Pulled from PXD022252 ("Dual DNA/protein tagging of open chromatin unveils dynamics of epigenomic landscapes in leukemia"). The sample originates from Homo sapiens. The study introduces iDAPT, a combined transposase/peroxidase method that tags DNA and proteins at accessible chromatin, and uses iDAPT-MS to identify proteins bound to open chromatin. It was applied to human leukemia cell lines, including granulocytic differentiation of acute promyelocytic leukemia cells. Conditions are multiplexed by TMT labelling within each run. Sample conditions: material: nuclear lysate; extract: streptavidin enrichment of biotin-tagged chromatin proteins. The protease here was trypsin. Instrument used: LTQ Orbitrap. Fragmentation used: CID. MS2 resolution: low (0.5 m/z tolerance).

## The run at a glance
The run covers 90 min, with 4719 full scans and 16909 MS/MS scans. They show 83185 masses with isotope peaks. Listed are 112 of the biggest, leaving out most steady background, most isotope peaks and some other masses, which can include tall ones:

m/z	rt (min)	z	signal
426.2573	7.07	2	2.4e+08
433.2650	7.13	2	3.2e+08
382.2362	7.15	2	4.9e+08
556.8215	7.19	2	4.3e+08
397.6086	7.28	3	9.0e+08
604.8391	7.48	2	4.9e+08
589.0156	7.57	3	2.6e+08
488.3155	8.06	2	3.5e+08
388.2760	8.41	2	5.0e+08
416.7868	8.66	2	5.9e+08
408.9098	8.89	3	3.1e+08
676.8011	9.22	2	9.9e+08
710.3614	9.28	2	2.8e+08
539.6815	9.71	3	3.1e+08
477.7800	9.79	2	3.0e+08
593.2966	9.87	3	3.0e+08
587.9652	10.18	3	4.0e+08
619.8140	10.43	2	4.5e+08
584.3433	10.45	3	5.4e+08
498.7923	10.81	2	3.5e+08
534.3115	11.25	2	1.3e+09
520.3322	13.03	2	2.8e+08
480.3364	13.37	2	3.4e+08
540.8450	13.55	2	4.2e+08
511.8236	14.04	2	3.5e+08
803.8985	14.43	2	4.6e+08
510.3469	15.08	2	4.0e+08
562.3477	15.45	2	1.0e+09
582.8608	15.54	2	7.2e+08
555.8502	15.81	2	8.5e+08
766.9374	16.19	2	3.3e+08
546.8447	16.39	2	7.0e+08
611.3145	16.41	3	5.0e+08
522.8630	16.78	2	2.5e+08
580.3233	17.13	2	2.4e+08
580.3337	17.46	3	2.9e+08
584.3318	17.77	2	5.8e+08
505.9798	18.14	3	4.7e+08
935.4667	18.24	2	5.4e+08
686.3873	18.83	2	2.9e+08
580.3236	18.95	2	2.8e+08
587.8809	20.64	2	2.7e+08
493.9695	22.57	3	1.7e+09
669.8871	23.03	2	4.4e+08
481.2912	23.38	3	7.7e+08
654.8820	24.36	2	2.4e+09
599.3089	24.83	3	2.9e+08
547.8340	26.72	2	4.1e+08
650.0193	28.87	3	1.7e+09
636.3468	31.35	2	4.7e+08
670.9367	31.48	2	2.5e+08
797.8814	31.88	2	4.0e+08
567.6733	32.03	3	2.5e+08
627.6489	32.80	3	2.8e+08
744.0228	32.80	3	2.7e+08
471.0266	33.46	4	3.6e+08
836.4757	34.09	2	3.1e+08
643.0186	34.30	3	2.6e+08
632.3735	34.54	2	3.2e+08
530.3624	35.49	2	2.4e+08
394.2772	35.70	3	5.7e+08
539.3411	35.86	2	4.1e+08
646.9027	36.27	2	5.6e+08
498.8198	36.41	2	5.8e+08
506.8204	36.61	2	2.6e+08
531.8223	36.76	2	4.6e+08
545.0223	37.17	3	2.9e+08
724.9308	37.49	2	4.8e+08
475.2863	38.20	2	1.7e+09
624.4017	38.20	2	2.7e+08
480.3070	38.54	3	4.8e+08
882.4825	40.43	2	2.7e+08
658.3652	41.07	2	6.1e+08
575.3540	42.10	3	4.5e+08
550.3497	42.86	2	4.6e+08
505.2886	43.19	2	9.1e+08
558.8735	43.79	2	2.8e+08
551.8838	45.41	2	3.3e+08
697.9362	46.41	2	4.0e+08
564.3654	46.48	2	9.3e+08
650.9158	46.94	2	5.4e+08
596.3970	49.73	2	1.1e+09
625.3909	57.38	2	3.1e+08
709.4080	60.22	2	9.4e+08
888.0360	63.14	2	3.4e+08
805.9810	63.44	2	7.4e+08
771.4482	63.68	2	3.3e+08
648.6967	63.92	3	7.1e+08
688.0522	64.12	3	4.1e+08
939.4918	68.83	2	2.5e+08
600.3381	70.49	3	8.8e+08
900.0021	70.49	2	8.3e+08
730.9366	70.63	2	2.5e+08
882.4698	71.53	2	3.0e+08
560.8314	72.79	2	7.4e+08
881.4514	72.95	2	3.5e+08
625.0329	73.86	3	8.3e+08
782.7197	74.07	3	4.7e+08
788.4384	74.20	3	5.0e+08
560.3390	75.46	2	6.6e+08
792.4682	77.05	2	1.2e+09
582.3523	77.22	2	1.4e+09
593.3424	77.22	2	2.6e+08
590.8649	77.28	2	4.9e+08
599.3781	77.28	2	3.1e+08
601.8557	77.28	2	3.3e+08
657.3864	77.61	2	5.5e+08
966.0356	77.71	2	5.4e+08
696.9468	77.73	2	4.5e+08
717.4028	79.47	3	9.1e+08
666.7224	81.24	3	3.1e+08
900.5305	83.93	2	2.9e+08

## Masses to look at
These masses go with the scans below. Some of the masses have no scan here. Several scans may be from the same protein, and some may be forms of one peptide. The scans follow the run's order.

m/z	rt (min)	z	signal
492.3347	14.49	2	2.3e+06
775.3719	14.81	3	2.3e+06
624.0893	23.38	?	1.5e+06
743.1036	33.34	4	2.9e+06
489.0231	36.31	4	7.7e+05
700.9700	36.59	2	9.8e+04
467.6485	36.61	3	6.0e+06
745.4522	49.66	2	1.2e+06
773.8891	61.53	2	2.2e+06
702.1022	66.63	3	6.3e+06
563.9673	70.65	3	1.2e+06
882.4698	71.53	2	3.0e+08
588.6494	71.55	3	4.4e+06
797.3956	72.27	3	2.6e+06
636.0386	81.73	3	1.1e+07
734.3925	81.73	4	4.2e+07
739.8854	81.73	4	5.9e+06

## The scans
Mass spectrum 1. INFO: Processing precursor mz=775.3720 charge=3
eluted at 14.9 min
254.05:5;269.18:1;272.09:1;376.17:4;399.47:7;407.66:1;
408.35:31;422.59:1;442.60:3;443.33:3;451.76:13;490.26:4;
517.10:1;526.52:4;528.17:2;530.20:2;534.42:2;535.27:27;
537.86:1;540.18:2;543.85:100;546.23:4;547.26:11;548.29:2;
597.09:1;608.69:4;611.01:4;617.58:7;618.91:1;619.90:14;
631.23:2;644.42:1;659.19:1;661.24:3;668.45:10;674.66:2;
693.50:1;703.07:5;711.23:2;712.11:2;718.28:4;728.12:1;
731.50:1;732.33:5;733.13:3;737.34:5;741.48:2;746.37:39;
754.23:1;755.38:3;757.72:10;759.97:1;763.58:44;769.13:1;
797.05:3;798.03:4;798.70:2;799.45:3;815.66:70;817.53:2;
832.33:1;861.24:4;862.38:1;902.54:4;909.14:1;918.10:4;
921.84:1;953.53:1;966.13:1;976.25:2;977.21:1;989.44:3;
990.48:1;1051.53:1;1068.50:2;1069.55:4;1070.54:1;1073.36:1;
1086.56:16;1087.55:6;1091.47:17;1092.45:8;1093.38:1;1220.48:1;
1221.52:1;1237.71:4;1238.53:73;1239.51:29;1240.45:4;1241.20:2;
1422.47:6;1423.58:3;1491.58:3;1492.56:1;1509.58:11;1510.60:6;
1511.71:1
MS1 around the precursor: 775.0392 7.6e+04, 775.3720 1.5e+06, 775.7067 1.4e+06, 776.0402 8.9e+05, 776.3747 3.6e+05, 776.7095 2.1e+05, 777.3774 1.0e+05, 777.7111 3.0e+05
Matches:
1) [+229.1629]-EGNTTEDDFPSSPGNGNK[+229.1629], probability 0.99
Source protein: Pre-mRNA-splicing regulator WTAP (WTAP, Q15007)
Fragment annotation: 543.85 = y9++, 1238.53 = b9, 815.66 = y6, 746.37 = b12-H2O++, 408.35 = y6++, 1239.51 = b9 M+1, 535.27 = y9-NH3++ or y9-H2O++, 1091.47 = b8, 1086.56 = y9, 619.90 = b9++, 451.76 = y7++, 1509.58 = b12, 547.26 = y3, 668.45 = b10++, 1092.45 = b8 M+1, 617.58 = y10++, 1510.60 = b12 M+1, 1087.55 = y9 M+1, 1422.47 = b11, 918.10 = b16++, 861.24 = b6, 902.54 = y7, 490.26 = y2, 718.28 = y5, 1069.55 = y9-NH3, 376.17 = y1, 661.24 = y4, 755.38 = b12++, 1491.58 = b12-H2O, 1423.58 = b11 M+1, 989.44 = y8, 797.05 = y13++, 1068.50 = y9-H2O, 548.29 = y3 M+1, 862.38 = b6 M+1, 1070.54 = y9-NH3 M+1, 990.48 = y8 M+1

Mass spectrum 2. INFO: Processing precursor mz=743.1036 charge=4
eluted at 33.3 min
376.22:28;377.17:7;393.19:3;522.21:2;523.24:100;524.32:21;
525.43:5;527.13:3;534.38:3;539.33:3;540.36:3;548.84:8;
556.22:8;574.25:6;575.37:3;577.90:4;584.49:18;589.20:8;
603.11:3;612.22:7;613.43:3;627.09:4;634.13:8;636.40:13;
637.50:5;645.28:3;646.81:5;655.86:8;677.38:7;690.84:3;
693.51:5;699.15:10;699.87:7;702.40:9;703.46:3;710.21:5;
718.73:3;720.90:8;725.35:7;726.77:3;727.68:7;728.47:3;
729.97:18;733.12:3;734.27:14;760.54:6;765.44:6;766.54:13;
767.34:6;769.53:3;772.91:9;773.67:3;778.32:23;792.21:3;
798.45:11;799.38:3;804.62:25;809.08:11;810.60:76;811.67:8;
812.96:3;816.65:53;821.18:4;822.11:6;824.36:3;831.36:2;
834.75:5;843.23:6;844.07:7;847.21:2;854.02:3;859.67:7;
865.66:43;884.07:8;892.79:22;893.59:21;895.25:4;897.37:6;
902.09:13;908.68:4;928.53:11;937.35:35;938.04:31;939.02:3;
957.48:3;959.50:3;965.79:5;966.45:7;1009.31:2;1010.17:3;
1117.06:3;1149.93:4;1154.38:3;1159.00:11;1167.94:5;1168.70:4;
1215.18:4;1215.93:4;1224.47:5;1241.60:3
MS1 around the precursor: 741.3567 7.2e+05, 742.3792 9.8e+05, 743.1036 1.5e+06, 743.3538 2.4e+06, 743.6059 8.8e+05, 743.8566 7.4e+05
Matches:
1) [+229.1629]-YSQGDDDGSSSSGGSSVAGSQSTLFK[+229.1629], probability 0.99
Source protein: SUN domain-containing protein 2 (SUN2, Q9UH99)
Fragment annotation: 523.24 = y2, 937.35 = b18++, 376.22 = y1, 778.32 = y14++, 892.79 = b17-H2O++, 524.32 = y2 M+1, 584.49 = y9++, 636.40 = y3, 902.09 = b17++, 809.08 = b15++, 928.53 = b18-H2O++, 548.84 = y8++, 377.17 = y1 M+1, 637.50 = y3 M+1, 1154.38 = b9, 393.19 = b1, 1241.60 = b10

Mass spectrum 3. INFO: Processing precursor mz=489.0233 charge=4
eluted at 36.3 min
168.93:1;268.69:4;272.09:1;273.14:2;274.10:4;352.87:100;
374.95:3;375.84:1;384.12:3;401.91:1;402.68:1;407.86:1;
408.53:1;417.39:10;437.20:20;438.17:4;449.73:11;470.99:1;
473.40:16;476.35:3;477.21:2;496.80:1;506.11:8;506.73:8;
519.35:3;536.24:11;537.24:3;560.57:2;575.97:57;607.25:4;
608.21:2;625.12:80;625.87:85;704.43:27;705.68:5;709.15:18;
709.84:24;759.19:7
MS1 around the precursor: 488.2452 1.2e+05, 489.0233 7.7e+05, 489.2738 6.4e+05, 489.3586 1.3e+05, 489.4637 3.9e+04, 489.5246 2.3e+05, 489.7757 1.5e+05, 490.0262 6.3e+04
Matches:
1) [+229.1629]-VEAADHQGIVPAVYVR, probability 0.90
Source protein: Spectrin alpha chain, erythrocytic 1 (SPTA1, P02549)
Fragment annotation: 352.87 = y6++, 625.12 = b10++, 575.97 = b9++, 704.43 = y6, 709.84 = b12++, 437.20 = y3, 536.24 = y4, 438.17 = y3 M+1, 607.25 = y5, 268.69 = y4++, 274.10 = y2, 537.24 = y4 M+1, 608.21 = y5 M+1

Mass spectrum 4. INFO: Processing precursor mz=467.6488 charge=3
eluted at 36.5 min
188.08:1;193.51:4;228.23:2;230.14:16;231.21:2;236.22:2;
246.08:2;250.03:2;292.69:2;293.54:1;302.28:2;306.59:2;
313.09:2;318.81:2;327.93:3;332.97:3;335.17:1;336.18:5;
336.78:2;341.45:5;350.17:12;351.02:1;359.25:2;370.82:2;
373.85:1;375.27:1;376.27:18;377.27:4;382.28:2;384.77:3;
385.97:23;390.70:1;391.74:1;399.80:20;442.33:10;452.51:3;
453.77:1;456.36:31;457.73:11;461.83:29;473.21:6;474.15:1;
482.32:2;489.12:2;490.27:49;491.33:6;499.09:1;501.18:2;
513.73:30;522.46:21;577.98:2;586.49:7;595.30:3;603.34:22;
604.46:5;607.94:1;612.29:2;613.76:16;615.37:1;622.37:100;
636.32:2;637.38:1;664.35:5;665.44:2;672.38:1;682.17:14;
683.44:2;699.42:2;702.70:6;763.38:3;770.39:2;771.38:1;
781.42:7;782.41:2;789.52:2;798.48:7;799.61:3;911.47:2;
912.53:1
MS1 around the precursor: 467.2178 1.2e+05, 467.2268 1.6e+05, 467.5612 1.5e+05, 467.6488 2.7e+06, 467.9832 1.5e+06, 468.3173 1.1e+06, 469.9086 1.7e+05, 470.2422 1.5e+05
Matches:
1) [+229.1629]-RLISVLNK[+229.1629], probability 0.99
Source protein: HBS1-like protein (HBS1L, Q9Y450)
Fragment annotation: 490.27 = y2, 456.36 = b6++, 513.73 = b7++, 461.83 = parent-H2O+++, 603.34 = y3, 399.80 = b5++, 376.27 = y1, 350.17 = b4++, 798.48 = b5, 781.42 = b5-NH3, 473.21 = y2-NH3, 491.33 = y2 M+1, 604.46 = y3 M+1, 377.27 = y1 M+1, 799.61 = b5 M+1, 789.52 = y5, 782.41 = b5-NH3 M+1, 699.42 = b4, 482.32 = b2-NH3, 474.15 = y2-NH3 M+1

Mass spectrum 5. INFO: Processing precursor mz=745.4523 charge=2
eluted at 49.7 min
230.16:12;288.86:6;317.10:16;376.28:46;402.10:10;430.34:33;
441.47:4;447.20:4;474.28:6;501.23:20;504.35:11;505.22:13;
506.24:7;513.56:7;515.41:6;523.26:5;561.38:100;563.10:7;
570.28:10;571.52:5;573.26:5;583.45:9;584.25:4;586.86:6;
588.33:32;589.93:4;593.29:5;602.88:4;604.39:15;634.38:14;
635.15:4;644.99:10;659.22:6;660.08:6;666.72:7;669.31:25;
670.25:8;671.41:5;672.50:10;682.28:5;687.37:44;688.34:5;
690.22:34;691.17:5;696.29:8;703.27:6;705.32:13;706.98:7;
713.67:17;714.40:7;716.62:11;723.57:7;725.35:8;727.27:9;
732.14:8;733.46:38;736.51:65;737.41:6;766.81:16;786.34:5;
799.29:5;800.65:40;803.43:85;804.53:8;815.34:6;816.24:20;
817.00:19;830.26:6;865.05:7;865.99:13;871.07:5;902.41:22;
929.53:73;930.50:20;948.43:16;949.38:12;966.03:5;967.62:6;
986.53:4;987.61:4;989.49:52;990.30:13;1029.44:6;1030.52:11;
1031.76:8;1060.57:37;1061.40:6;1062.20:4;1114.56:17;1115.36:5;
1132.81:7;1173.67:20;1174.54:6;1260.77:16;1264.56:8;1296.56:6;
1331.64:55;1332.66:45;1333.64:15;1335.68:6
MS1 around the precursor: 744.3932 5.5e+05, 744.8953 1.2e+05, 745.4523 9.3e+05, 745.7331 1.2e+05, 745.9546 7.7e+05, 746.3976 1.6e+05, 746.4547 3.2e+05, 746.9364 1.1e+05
Matches:
1) [+229.1629]-SLASVLEGQK[+229.1629], probability 0.99
Source protein: Lysine-specific demethylase 6B (KDM6B, O15054)
Fragment annotation: 561.38 = y3, 803.43 = y5, 929.53 = b7, 736.51 = parent-H2O++, 989.49 = y7, 376.28 = y1, 687.37 = b5, 1060.57 = y8, 690.22 = y4, 430.34 = b2, 588.33 = b4, 669.31 = b5-H2O, 902.41 = y6, 501.23 = b3, 1173.67 = y9, 930.50 = b7 M+1, 1114.56 = b9, 317.10 = b1, 990.30 = y7 M+1, 504.35 = y2, 570.28 = b4-H2O, 402.10 = y5++ or a2, 670.25 = b5-H2O M+1, 804.53 = y5 M+1, 1061.40 = y8 M+1, 1174.54 = y9 M+1, 688.34 = b5 M+1, 1115.36 = b9 M+1, 691.17 = y4 M+1, 786.34 = y5-NH3, 986.53 = b8

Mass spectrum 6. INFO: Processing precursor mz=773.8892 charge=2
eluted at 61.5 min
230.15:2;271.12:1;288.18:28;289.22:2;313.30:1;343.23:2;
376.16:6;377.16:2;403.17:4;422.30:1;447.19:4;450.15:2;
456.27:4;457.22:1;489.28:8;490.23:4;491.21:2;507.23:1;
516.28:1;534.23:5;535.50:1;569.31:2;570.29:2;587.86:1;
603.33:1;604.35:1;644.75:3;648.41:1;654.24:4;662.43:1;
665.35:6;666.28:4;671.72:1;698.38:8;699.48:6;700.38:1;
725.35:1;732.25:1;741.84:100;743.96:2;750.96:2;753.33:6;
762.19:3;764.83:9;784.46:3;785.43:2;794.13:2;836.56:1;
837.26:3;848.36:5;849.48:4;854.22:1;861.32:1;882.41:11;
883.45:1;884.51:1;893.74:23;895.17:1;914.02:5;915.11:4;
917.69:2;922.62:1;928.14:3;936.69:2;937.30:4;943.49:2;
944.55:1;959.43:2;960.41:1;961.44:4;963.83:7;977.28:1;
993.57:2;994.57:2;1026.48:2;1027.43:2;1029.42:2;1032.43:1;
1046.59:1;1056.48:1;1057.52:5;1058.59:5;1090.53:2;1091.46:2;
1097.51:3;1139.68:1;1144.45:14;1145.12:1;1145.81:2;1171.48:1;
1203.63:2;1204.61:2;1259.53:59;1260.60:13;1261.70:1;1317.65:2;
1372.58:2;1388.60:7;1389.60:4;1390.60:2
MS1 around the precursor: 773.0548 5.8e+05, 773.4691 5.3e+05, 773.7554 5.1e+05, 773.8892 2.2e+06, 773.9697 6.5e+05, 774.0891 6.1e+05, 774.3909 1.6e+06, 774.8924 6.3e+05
Matches:
1) [+229.1629]-GYGFVEFDDLR, probability 0.99
Source protein: Serine/arginine-rich splicing factor 4 (SRSF4, Q08170)
Fragment annotation: 1259.53 = b9, 288.18 = y2, 1144.45 = b8, 1260.60 = y10, 882.41 = b6, 764.83 = parent-H2O++, 489.28 = b3-H2O, 753.33 = b5, 665.35 = y5, 403.17 = y3, 447.19 = y7++, 654.24 = b4, 1097.51 = y9, 1372.58 = b10, 883.45 = b6 M+1, 1261.70 = y10 M+1

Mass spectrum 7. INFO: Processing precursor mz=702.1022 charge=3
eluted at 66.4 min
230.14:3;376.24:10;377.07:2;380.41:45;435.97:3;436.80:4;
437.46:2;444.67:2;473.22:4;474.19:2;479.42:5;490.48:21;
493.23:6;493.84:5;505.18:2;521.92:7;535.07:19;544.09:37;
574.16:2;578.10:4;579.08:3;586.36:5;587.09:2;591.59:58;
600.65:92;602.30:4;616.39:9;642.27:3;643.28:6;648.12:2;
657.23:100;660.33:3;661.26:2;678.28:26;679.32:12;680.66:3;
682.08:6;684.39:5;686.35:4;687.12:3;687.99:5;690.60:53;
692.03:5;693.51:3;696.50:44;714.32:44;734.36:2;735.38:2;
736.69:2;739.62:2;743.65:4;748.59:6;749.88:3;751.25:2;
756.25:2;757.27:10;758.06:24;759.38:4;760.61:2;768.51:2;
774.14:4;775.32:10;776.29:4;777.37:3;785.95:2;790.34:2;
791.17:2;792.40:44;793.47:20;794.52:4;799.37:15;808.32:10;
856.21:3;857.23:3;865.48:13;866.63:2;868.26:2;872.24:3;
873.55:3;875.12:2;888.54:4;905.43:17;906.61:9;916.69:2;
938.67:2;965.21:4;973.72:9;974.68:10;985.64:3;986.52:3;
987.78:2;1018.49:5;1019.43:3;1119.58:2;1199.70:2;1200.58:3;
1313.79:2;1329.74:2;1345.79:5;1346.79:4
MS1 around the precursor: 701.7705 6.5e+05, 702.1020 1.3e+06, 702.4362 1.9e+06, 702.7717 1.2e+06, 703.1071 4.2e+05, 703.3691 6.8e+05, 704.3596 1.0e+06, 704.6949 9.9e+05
Matches:
1) [+229.1629]-K[+229.1629]GDILTLLNSTNK[+229.1629], probability 0.99
Source protein: Spectrin alpha chain, non-erythrocytic 1 (SPTAN1, Q13813)
Fragment annotation: 657.23 = b8++, 600.65 = b7++, 591.59 = y3 or b7-H2O++, 380.41 = b3++, 714.32 = b9++, 792.40 = y5, 696.50 = parent-H2O+++, 544.09 = b6++, 678.28 = y4, 490.48 = y2, 793.47 = y5 M+1, 535.07 = b6-H2O++, 905.43 = y6, 799.37 = b11-H2O++ or b11-NH3++, 865.48 = b12++, 679.32 = y4 M+1, 808.32 = b11++, 757.27 = b10++, 775.32 = y5-NH3, 376.24 = y1, 906.61 = y6 M+1, 616.39 = a2, 1345.79 = y10, 1018.49 = y7, 776.29 = y5-NH3 M+1, 473.22 = y2-NH3, 1346.79 = y10 M+1, 985.64 = b5, 1019.43 = y7 M+1, 660.33 = y4-H2O, 1119.58 = y8, 1199.70 = b7, 377.07 = y1 M+1

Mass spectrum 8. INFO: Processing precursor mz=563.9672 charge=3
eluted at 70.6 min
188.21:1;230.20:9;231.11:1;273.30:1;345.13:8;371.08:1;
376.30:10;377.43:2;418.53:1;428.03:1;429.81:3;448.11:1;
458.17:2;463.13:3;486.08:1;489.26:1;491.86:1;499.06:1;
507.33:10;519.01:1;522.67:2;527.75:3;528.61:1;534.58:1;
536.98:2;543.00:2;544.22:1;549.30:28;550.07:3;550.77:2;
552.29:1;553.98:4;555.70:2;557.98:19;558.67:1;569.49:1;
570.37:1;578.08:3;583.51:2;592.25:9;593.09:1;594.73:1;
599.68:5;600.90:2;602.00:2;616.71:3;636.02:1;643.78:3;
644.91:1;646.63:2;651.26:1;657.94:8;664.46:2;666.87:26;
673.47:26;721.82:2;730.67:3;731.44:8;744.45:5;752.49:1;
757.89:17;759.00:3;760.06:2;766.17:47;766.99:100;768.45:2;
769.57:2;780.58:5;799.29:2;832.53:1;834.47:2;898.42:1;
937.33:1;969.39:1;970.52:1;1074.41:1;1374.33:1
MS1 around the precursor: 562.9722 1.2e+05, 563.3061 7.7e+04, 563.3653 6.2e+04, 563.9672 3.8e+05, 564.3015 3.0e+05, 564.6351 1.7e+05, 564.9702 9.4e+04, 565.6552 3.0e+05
Matches:
1) [+229.1629]-DLTSWVTEMK[+229.1629] with a sodium ion in place of a proton (+21.982 Da); the site is not settled, probability 0.90
Source protein: Spectrin alpha chain, non-erythrocytic 1 (SPTAN1, Q13813)
Fragment annotation: 673.47 = y9++, 376.30 = y1, 507.33 = y2, 592.25 = b8++, 345.13 = b1, 657.94 = b9++, 616.71 = y8++, 429.81 = y5++, 522.67 = y6++, 377.43 = y1 M+1

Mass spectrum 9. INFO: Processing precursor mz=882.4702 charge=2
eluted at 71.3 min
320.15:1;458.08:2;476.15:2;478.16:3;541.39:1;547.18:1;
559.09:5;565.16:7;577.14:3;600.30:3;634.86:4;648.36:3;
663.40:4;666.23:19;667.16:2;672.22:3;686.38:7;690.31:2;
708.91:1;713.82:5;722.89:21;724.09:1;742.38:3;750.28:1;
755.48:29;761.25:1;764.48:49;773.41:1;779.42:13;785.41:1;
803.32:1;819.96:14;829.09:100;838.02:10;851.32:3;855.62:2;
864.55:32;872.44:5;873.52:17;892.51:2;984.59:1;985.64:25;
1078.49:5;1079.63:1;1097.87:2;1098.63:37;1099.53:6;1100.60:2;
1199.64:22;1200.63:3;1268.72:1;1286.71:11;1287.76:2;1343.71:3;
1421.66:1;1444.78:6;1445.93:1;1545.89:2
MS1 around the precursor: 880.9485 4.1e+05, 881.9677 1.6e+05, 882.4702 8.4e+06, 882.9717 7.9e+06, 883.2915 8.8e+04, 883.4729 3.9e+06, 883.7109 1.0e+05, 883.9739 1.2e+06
Matches:
1) [+229.1629]-INTQWLLTSGTTEA, probability 0.99
Source protein: Streptavidin (P22629, Streptomyces avidinii), a common contaminant
Fragment annotation: 1098.63 = b7, 985.64 = b6, 1199.64 = b8, 666.23 = y7, 873.52 = parent-H2O++, 779.42 = y8, 1286.71 = b9, 686.38 = b4, 565.16 = y6, 1444.78 = b11, 1099.53 = b7 M+1, 1078.49 = y10, 872.44 = b5, 1200.63 = b8 M+1, 1343.71 = b10, 648.36 = y7-H2O, 478.16 = y5, 855.62 = b5-NH3, 892.51 = y9, 1287.76 = b9 M+1, 667.16 = y7 M+1, 1268.72 = b9-H2O, 320.15 = y3, 1079.63 = y10 M+1, 1445.93 = b11 M+1

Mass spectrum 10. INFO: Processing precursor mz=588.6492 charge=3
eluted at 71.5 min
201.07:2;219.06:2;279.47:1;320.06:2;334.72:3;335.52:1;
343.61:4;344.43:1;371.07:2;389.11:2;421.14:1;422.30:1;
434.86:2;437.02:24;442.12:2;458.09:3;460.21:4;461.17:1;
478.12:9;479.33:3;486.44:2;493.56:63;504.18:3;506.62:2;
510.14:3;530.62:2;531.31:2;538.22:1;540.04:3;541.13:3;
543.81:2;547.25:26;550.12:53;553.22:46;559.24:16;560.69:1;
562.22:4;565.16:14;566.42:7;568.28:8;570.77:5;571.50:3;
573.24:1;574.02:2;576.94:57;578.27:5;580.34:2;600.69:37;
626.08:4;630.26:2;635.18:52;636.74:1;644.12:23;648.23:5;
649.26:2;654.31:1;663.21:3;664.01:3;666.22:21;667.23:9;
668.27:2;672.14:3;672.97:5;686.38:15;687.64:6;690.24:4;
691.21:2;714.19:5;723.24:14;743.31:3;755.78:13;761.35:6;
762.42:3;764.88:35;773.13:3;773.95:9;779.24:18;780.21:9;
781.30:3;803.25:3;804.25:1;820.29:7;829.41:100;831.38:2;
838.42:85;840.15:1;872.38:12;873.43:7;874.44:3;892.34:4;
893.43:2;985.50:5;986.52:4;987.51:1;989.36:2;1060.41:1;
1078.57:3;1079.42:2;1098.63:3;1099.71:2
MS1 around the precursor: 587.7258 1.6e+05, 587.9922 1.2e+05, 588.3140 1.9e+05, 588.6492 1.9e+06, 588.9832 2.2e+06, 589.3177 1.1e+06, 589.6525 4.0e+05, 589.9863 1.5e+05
Same neutral mass as scan 9, in a different charge state and at about the same time. Shared peaks include that scan's b6, b7, y5, y6, y7, y8, y9 and y10.
Matches:
1) [+229.1629]-INTQWLLTSGTTEA, probability 0.90
Source protein: Streptavidin (P22629, Streptomyces avidinii), a common contaminant
Fragment annotation: 838.42 = b13++, 550.12 = b7++, 600.69 = b8++, 547.25 = y6-H2O, 644.12 = b9++, 666.22 = y7, 779.24 = y8, 686.38 = b4, 565.16 = y6, 723.24 = b11++, 872.38 = b5, 780.21 = y8 M+1, 478.12 = y5, 667.23 = y7 M+1, 873.43 = b5 M+1, 648.23 = y7-H2O, 985.50 = b6, 460.21 = y5-H2O, 986.52 = b6 M+1, 892.34 = y9, 1078.57 = y10, 1098.63 = b7, 219.06 = y2, 649.26 = y7-H2O M+1, 1099.71 = b7 M+1, 893.43 = y9 M+1, 201.07 = y2-H2O, 1079.42 = y10 M+1, 461.17 = y5-H2O M+1

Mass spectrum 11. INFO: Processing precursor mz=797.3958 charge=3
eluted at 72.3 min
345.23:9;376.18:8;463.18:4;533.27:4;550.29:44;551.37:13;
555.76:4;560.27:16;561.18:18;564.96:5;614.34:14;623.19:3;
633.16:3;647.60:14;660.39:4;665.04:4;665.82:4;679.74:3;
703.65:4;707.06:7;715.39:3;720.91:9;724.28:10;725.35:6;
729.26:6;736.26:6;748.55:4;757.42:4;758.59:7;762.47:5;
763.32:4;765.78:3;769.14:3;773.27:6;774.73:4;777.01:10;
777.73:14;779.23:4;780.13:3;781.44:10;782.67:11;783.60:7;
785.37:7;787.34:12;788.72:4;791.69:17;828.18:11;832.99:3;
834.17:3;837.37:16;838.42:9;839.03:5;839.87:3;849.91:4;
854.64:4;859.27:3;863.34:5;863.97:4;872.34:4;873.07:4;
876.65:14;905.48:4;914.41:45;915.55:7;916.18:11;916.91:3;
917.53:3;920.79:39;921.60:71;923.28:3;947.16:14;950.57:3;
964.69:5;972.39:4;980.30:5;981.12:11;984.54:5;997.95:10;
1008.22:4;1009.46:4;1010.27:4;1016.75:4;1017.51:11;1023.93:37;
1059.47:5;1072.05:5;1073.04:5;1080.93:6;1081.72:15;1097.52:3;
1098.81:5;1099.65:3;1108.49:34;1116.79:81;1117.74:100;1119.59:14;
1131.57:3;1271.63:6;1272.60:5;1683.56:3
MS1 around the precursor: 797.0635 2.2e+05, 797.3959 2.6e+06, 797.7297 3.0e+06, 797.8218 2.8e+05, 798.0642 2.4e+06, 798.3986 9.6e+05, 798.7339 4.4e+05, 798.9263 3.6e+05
Matches: not identified

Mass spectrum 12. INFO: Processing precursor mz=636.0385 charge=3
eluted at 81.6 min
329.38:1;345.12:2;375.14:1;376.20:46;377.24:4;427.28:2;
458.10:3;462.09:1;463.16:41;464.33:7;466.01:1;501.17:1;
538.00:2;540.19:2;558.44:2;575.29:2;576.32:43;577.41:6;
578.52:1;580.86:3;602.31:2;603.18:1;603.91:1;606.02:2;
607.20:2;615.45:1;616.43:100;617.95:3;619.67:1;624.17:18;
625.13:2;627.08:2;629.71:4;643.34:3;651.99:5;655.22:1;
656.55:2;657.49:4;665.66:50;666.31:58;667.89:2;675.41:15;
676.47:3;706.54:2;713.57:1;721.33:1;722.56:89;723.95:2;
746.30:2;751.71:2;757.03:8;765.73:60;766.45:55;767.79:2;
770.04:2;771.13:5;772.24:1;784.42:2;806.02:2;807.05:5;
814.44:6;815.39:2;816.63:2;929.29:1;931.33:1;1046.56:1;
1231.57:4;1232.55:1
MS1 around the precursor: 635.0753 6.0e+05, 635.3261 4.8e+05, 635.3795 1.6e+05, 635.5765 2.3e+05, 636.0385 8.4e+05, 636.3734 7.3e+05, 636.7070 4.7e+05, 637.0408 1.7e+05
Matches:
1) [+229.1629]-ALLQEFDNAVLSK[+229.1629], probability 0.99
Source protein: Kinesin-like protein KIF23 (KIF23, Q02241)
Fragment annotation: 616.43 = b9++, 722.56 = b11++, 765.73 = b12++, 666.31 = b10++, 376.20 = y1, 576.32 = y3, 463.16 = y2, 675.41 = y4, 757.03 = b12-H2O++, 464.33 = y2 M+1, 577.41 = y3 M+1, 377.24 = y1 M+1, 1231.57 = b9, 580.86 = b8++, 676.47 = y4 M+1, 1232.55 = b9 M+1

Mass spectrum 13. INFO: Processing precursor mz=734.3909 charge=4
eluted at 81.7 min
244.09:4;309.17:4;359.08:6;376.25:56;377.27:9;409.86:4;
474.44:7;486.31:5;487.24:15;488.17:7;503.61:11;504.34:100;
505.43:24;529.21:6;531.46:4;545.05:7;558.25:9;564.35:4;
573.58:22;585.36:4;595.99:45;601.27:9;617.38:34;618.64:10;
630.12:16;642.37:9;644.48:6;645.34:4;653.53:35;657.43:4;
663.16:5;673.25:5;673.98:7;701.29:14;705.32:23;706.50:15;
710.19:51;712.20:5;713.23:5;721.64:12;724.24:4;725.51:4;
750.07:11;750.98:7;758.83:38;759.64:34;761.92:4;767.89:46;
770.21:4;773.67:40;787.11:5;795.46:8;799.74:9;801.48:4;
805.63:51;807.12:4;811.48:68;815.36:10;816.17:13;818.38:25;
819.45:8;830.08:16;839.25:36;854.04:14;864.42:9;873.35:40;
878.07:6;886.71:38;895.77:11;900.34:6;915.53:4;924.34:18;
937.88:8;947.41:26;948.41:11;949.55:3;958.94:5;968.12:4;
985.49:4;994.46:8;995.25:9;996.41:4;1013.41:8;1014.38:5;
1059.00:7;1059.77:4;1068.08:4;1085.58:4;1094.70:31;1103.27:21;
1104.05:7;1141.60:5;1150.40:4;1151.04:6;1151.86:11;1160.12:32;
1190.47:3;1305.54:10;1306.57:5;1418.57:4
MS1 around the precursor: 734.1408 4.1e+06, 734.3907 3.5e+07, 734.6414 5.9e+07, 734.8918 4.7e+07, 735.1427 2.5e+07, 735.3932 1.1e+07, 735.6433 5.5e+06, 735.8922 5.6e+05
Matches:
1) [+229.1629]-QEAFLENEDLGNSLGSAEALLQK[+229.1629], probability 0.99
Source protein: Spectrin alpha chain, erythrocytic 1 (SPTA1, P02549)
Fragment annotation: 504.34 = y2, 376.25 = y1, 595.99 = b8++, 873.35 = y15++, 758.83 = y13++, 839.25 = b13++, 617.38 = y3, 947.41 = b6, 818.38 = b5, 505.43 = y2 M+1, 705.32 = b4, 573.58 = y9++, 1103.27 = b19++, 924.34 = b15++, 830.08 = b13-H2O++, 630.12 = y10++, 487.24 = b2, 750.07 = y13-H2O++, 895.77 = b14++, 948.41 = b6 M+1, 1305.54 = b9, 815.36 = y14++, 864.42 = y15-NH3++ or y15-H2O++, 558.25 = b3, 377.27 = y1 M+1, 937.88 = y16++, 819.45 = b5 M+1, 795.46 = b12++, 488.17 = b2 M+1, 1306.57 = b9 M+1, 486.31 = y2-H2O, 309.17 = y3++, 1418.57 = b10, 801.48 = y5, 1190.47 = b8

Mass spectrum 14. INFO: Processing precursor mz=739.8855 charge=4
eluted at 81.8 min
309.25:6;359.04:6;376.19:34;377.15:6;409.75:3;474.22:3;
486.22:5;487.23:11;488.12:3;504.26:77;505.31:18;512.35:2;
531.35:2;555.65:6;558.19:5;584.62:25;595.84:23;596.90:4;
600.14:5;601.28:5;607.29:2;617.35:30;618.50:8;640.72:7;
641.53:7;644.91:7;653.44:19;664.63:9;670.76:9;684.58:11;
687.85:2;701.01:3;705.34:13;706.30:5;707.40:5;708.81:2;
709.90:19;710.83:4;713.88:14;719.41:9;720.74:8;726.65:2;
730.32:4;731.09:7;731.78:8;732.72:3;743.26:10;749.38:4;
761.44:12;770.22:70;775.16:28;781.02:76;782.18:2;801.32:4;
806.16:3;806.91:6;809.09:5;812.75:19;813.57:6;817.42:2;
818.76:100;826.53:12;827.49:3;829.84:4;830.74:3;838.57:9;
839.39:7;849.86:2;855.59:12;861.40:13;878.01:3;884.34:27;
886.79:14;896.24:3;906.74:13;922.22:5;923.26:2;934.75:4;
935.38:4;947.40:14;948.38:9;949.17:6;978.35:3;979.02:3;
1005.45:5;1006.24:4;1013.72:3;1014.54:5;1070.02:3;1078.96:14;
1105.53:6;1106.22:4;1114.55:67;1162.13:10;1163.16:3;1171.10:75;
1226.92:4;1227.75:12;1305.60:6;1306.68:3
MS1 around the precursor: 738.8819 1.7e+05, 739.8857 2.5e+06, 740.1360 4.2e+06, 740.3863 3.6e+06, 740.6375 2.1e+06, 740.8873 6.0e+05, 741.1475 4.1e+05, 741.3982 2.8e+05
Compared with scan 13, this peptide measures about 21.98 Da heavier. The peaks in common include scan 13's b3, b4, b6, b8++, b9, y1, y2 and y3. Shifted by that mass, divided by the ion's charge: scan 13's y13++ to 770.22, y14++ to 826.53, y15++ to 884.34.
Matches:
1) [+229.1629]-QEAFLENEDLGNSLGSAEALLQK[+229.1629], carrying a sodium ion in place of a proton (+21.982 Da) at an undetermined site, probability 0.90
Source protein: Spectrin alpha chain, erythrocytic 1 (SPTA1, P02549)
Fragment annotation: 504.26 = y2, 770.22 = y13++, 376.19 = y1, 617.35 = y3, 884.34 = y15++, 595.84 = b8++, 709.90 = b10++, 653.44 = b9++, 505.31 = y2 M+1, 1078.96 = b18++, 947.40 = b6, 705.34 = b4, 826.53 = y14++, 684.58 = y11++, 487.23 = b2, 618.50 = y3 M+1, 377.15 = y1 M+1, 1305.60 = b9, 486.22 = y2-H2O, 706.30 = b4 M+1, 558.19 = b3, 488.12 = b2 M+1, 1306.68 = b9 M+1

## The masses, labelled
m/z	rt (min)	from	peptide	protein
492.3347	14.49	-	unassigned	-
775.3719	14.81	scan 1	[+229.1629]-EGNTTEDDFPSSPGNGNK[+229.1629]	WTAP
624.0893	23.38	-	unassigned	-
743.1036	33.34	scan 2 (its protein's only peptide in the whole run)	[+229.1629]-YSQGDDDGSSSSGGSSVAGSQSTLFK[+229.1629]	SUN2 (rests on one peptide)
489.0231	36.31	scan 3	[+229.1629]-VEAADHQGIVPAVYVR	SPTA1
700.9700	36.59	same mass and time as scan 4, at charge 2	[+229.1629]-RLISVLNK[+229.1629]	HBS1L
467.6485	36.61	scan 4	[+229.1629]-RLISVLNK[+229.1629]	HBS1L
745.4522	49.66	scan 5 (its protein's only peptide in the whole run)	[+229.1629]-SLASVLEGQK[+229.1629]	KDM6B (rests on one peptide)
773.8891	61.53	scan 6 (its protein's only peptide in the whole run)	[+229.1629]-GYGFVEFDDLR	SRSF4 (rests on one peptide)
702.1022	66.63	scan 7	[+229.1629]-K[+229.1629]GDILTLLNSTNK[+229.1629]	SPTAN1
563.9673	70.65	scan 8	[+229.1629]-DLTSWVTEMK[+229.1629] + a sodium ion in place of a proton (+21.982 Da) (site open)	SPTAN1
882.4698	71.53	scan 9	[+229.1629]-INTQWLLTSGTTEA	Streptavidin (P22629) of Streptomyces avidinii, a contaminant
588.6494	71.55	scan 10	[+229.1629]-INTQWLLTSGTTEA	Streptavidin (P22629) of Streptomyces avidinii, a contaminant
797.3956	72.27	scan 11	unassigned	-
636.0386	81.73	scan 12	[+229.1629]-ALLQEFDNAVLSK[+229.1629]	KIF23
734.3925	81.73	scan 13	[+229.1629]-QEAFLENEDLGNSLGSAEALLQK[+229.1629]	SPTA1
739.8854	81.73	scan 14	[+229.1629]-QEAFLENEDLGNSLGSAEALLQK[+229.1629], carrying a sodium ion in place of a proton (+21.982 Da) at an undetermined site	SPTA1

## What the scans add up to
- Scans 3, 13 and 14: 2 peptides of Spectrin alpha chain, erythrocytic 1 (SPTA1, P02549). These scans cover residues 495-517 and 1017-1032 of its 2419 residues.
- Scans 7 and 8: 2 peptides of Spectrin alpha chain, non-erythrocytic 1 (SPTAN1, Q13813). These scans cover residues 372-381 and 990-1002 of its 2472 residues.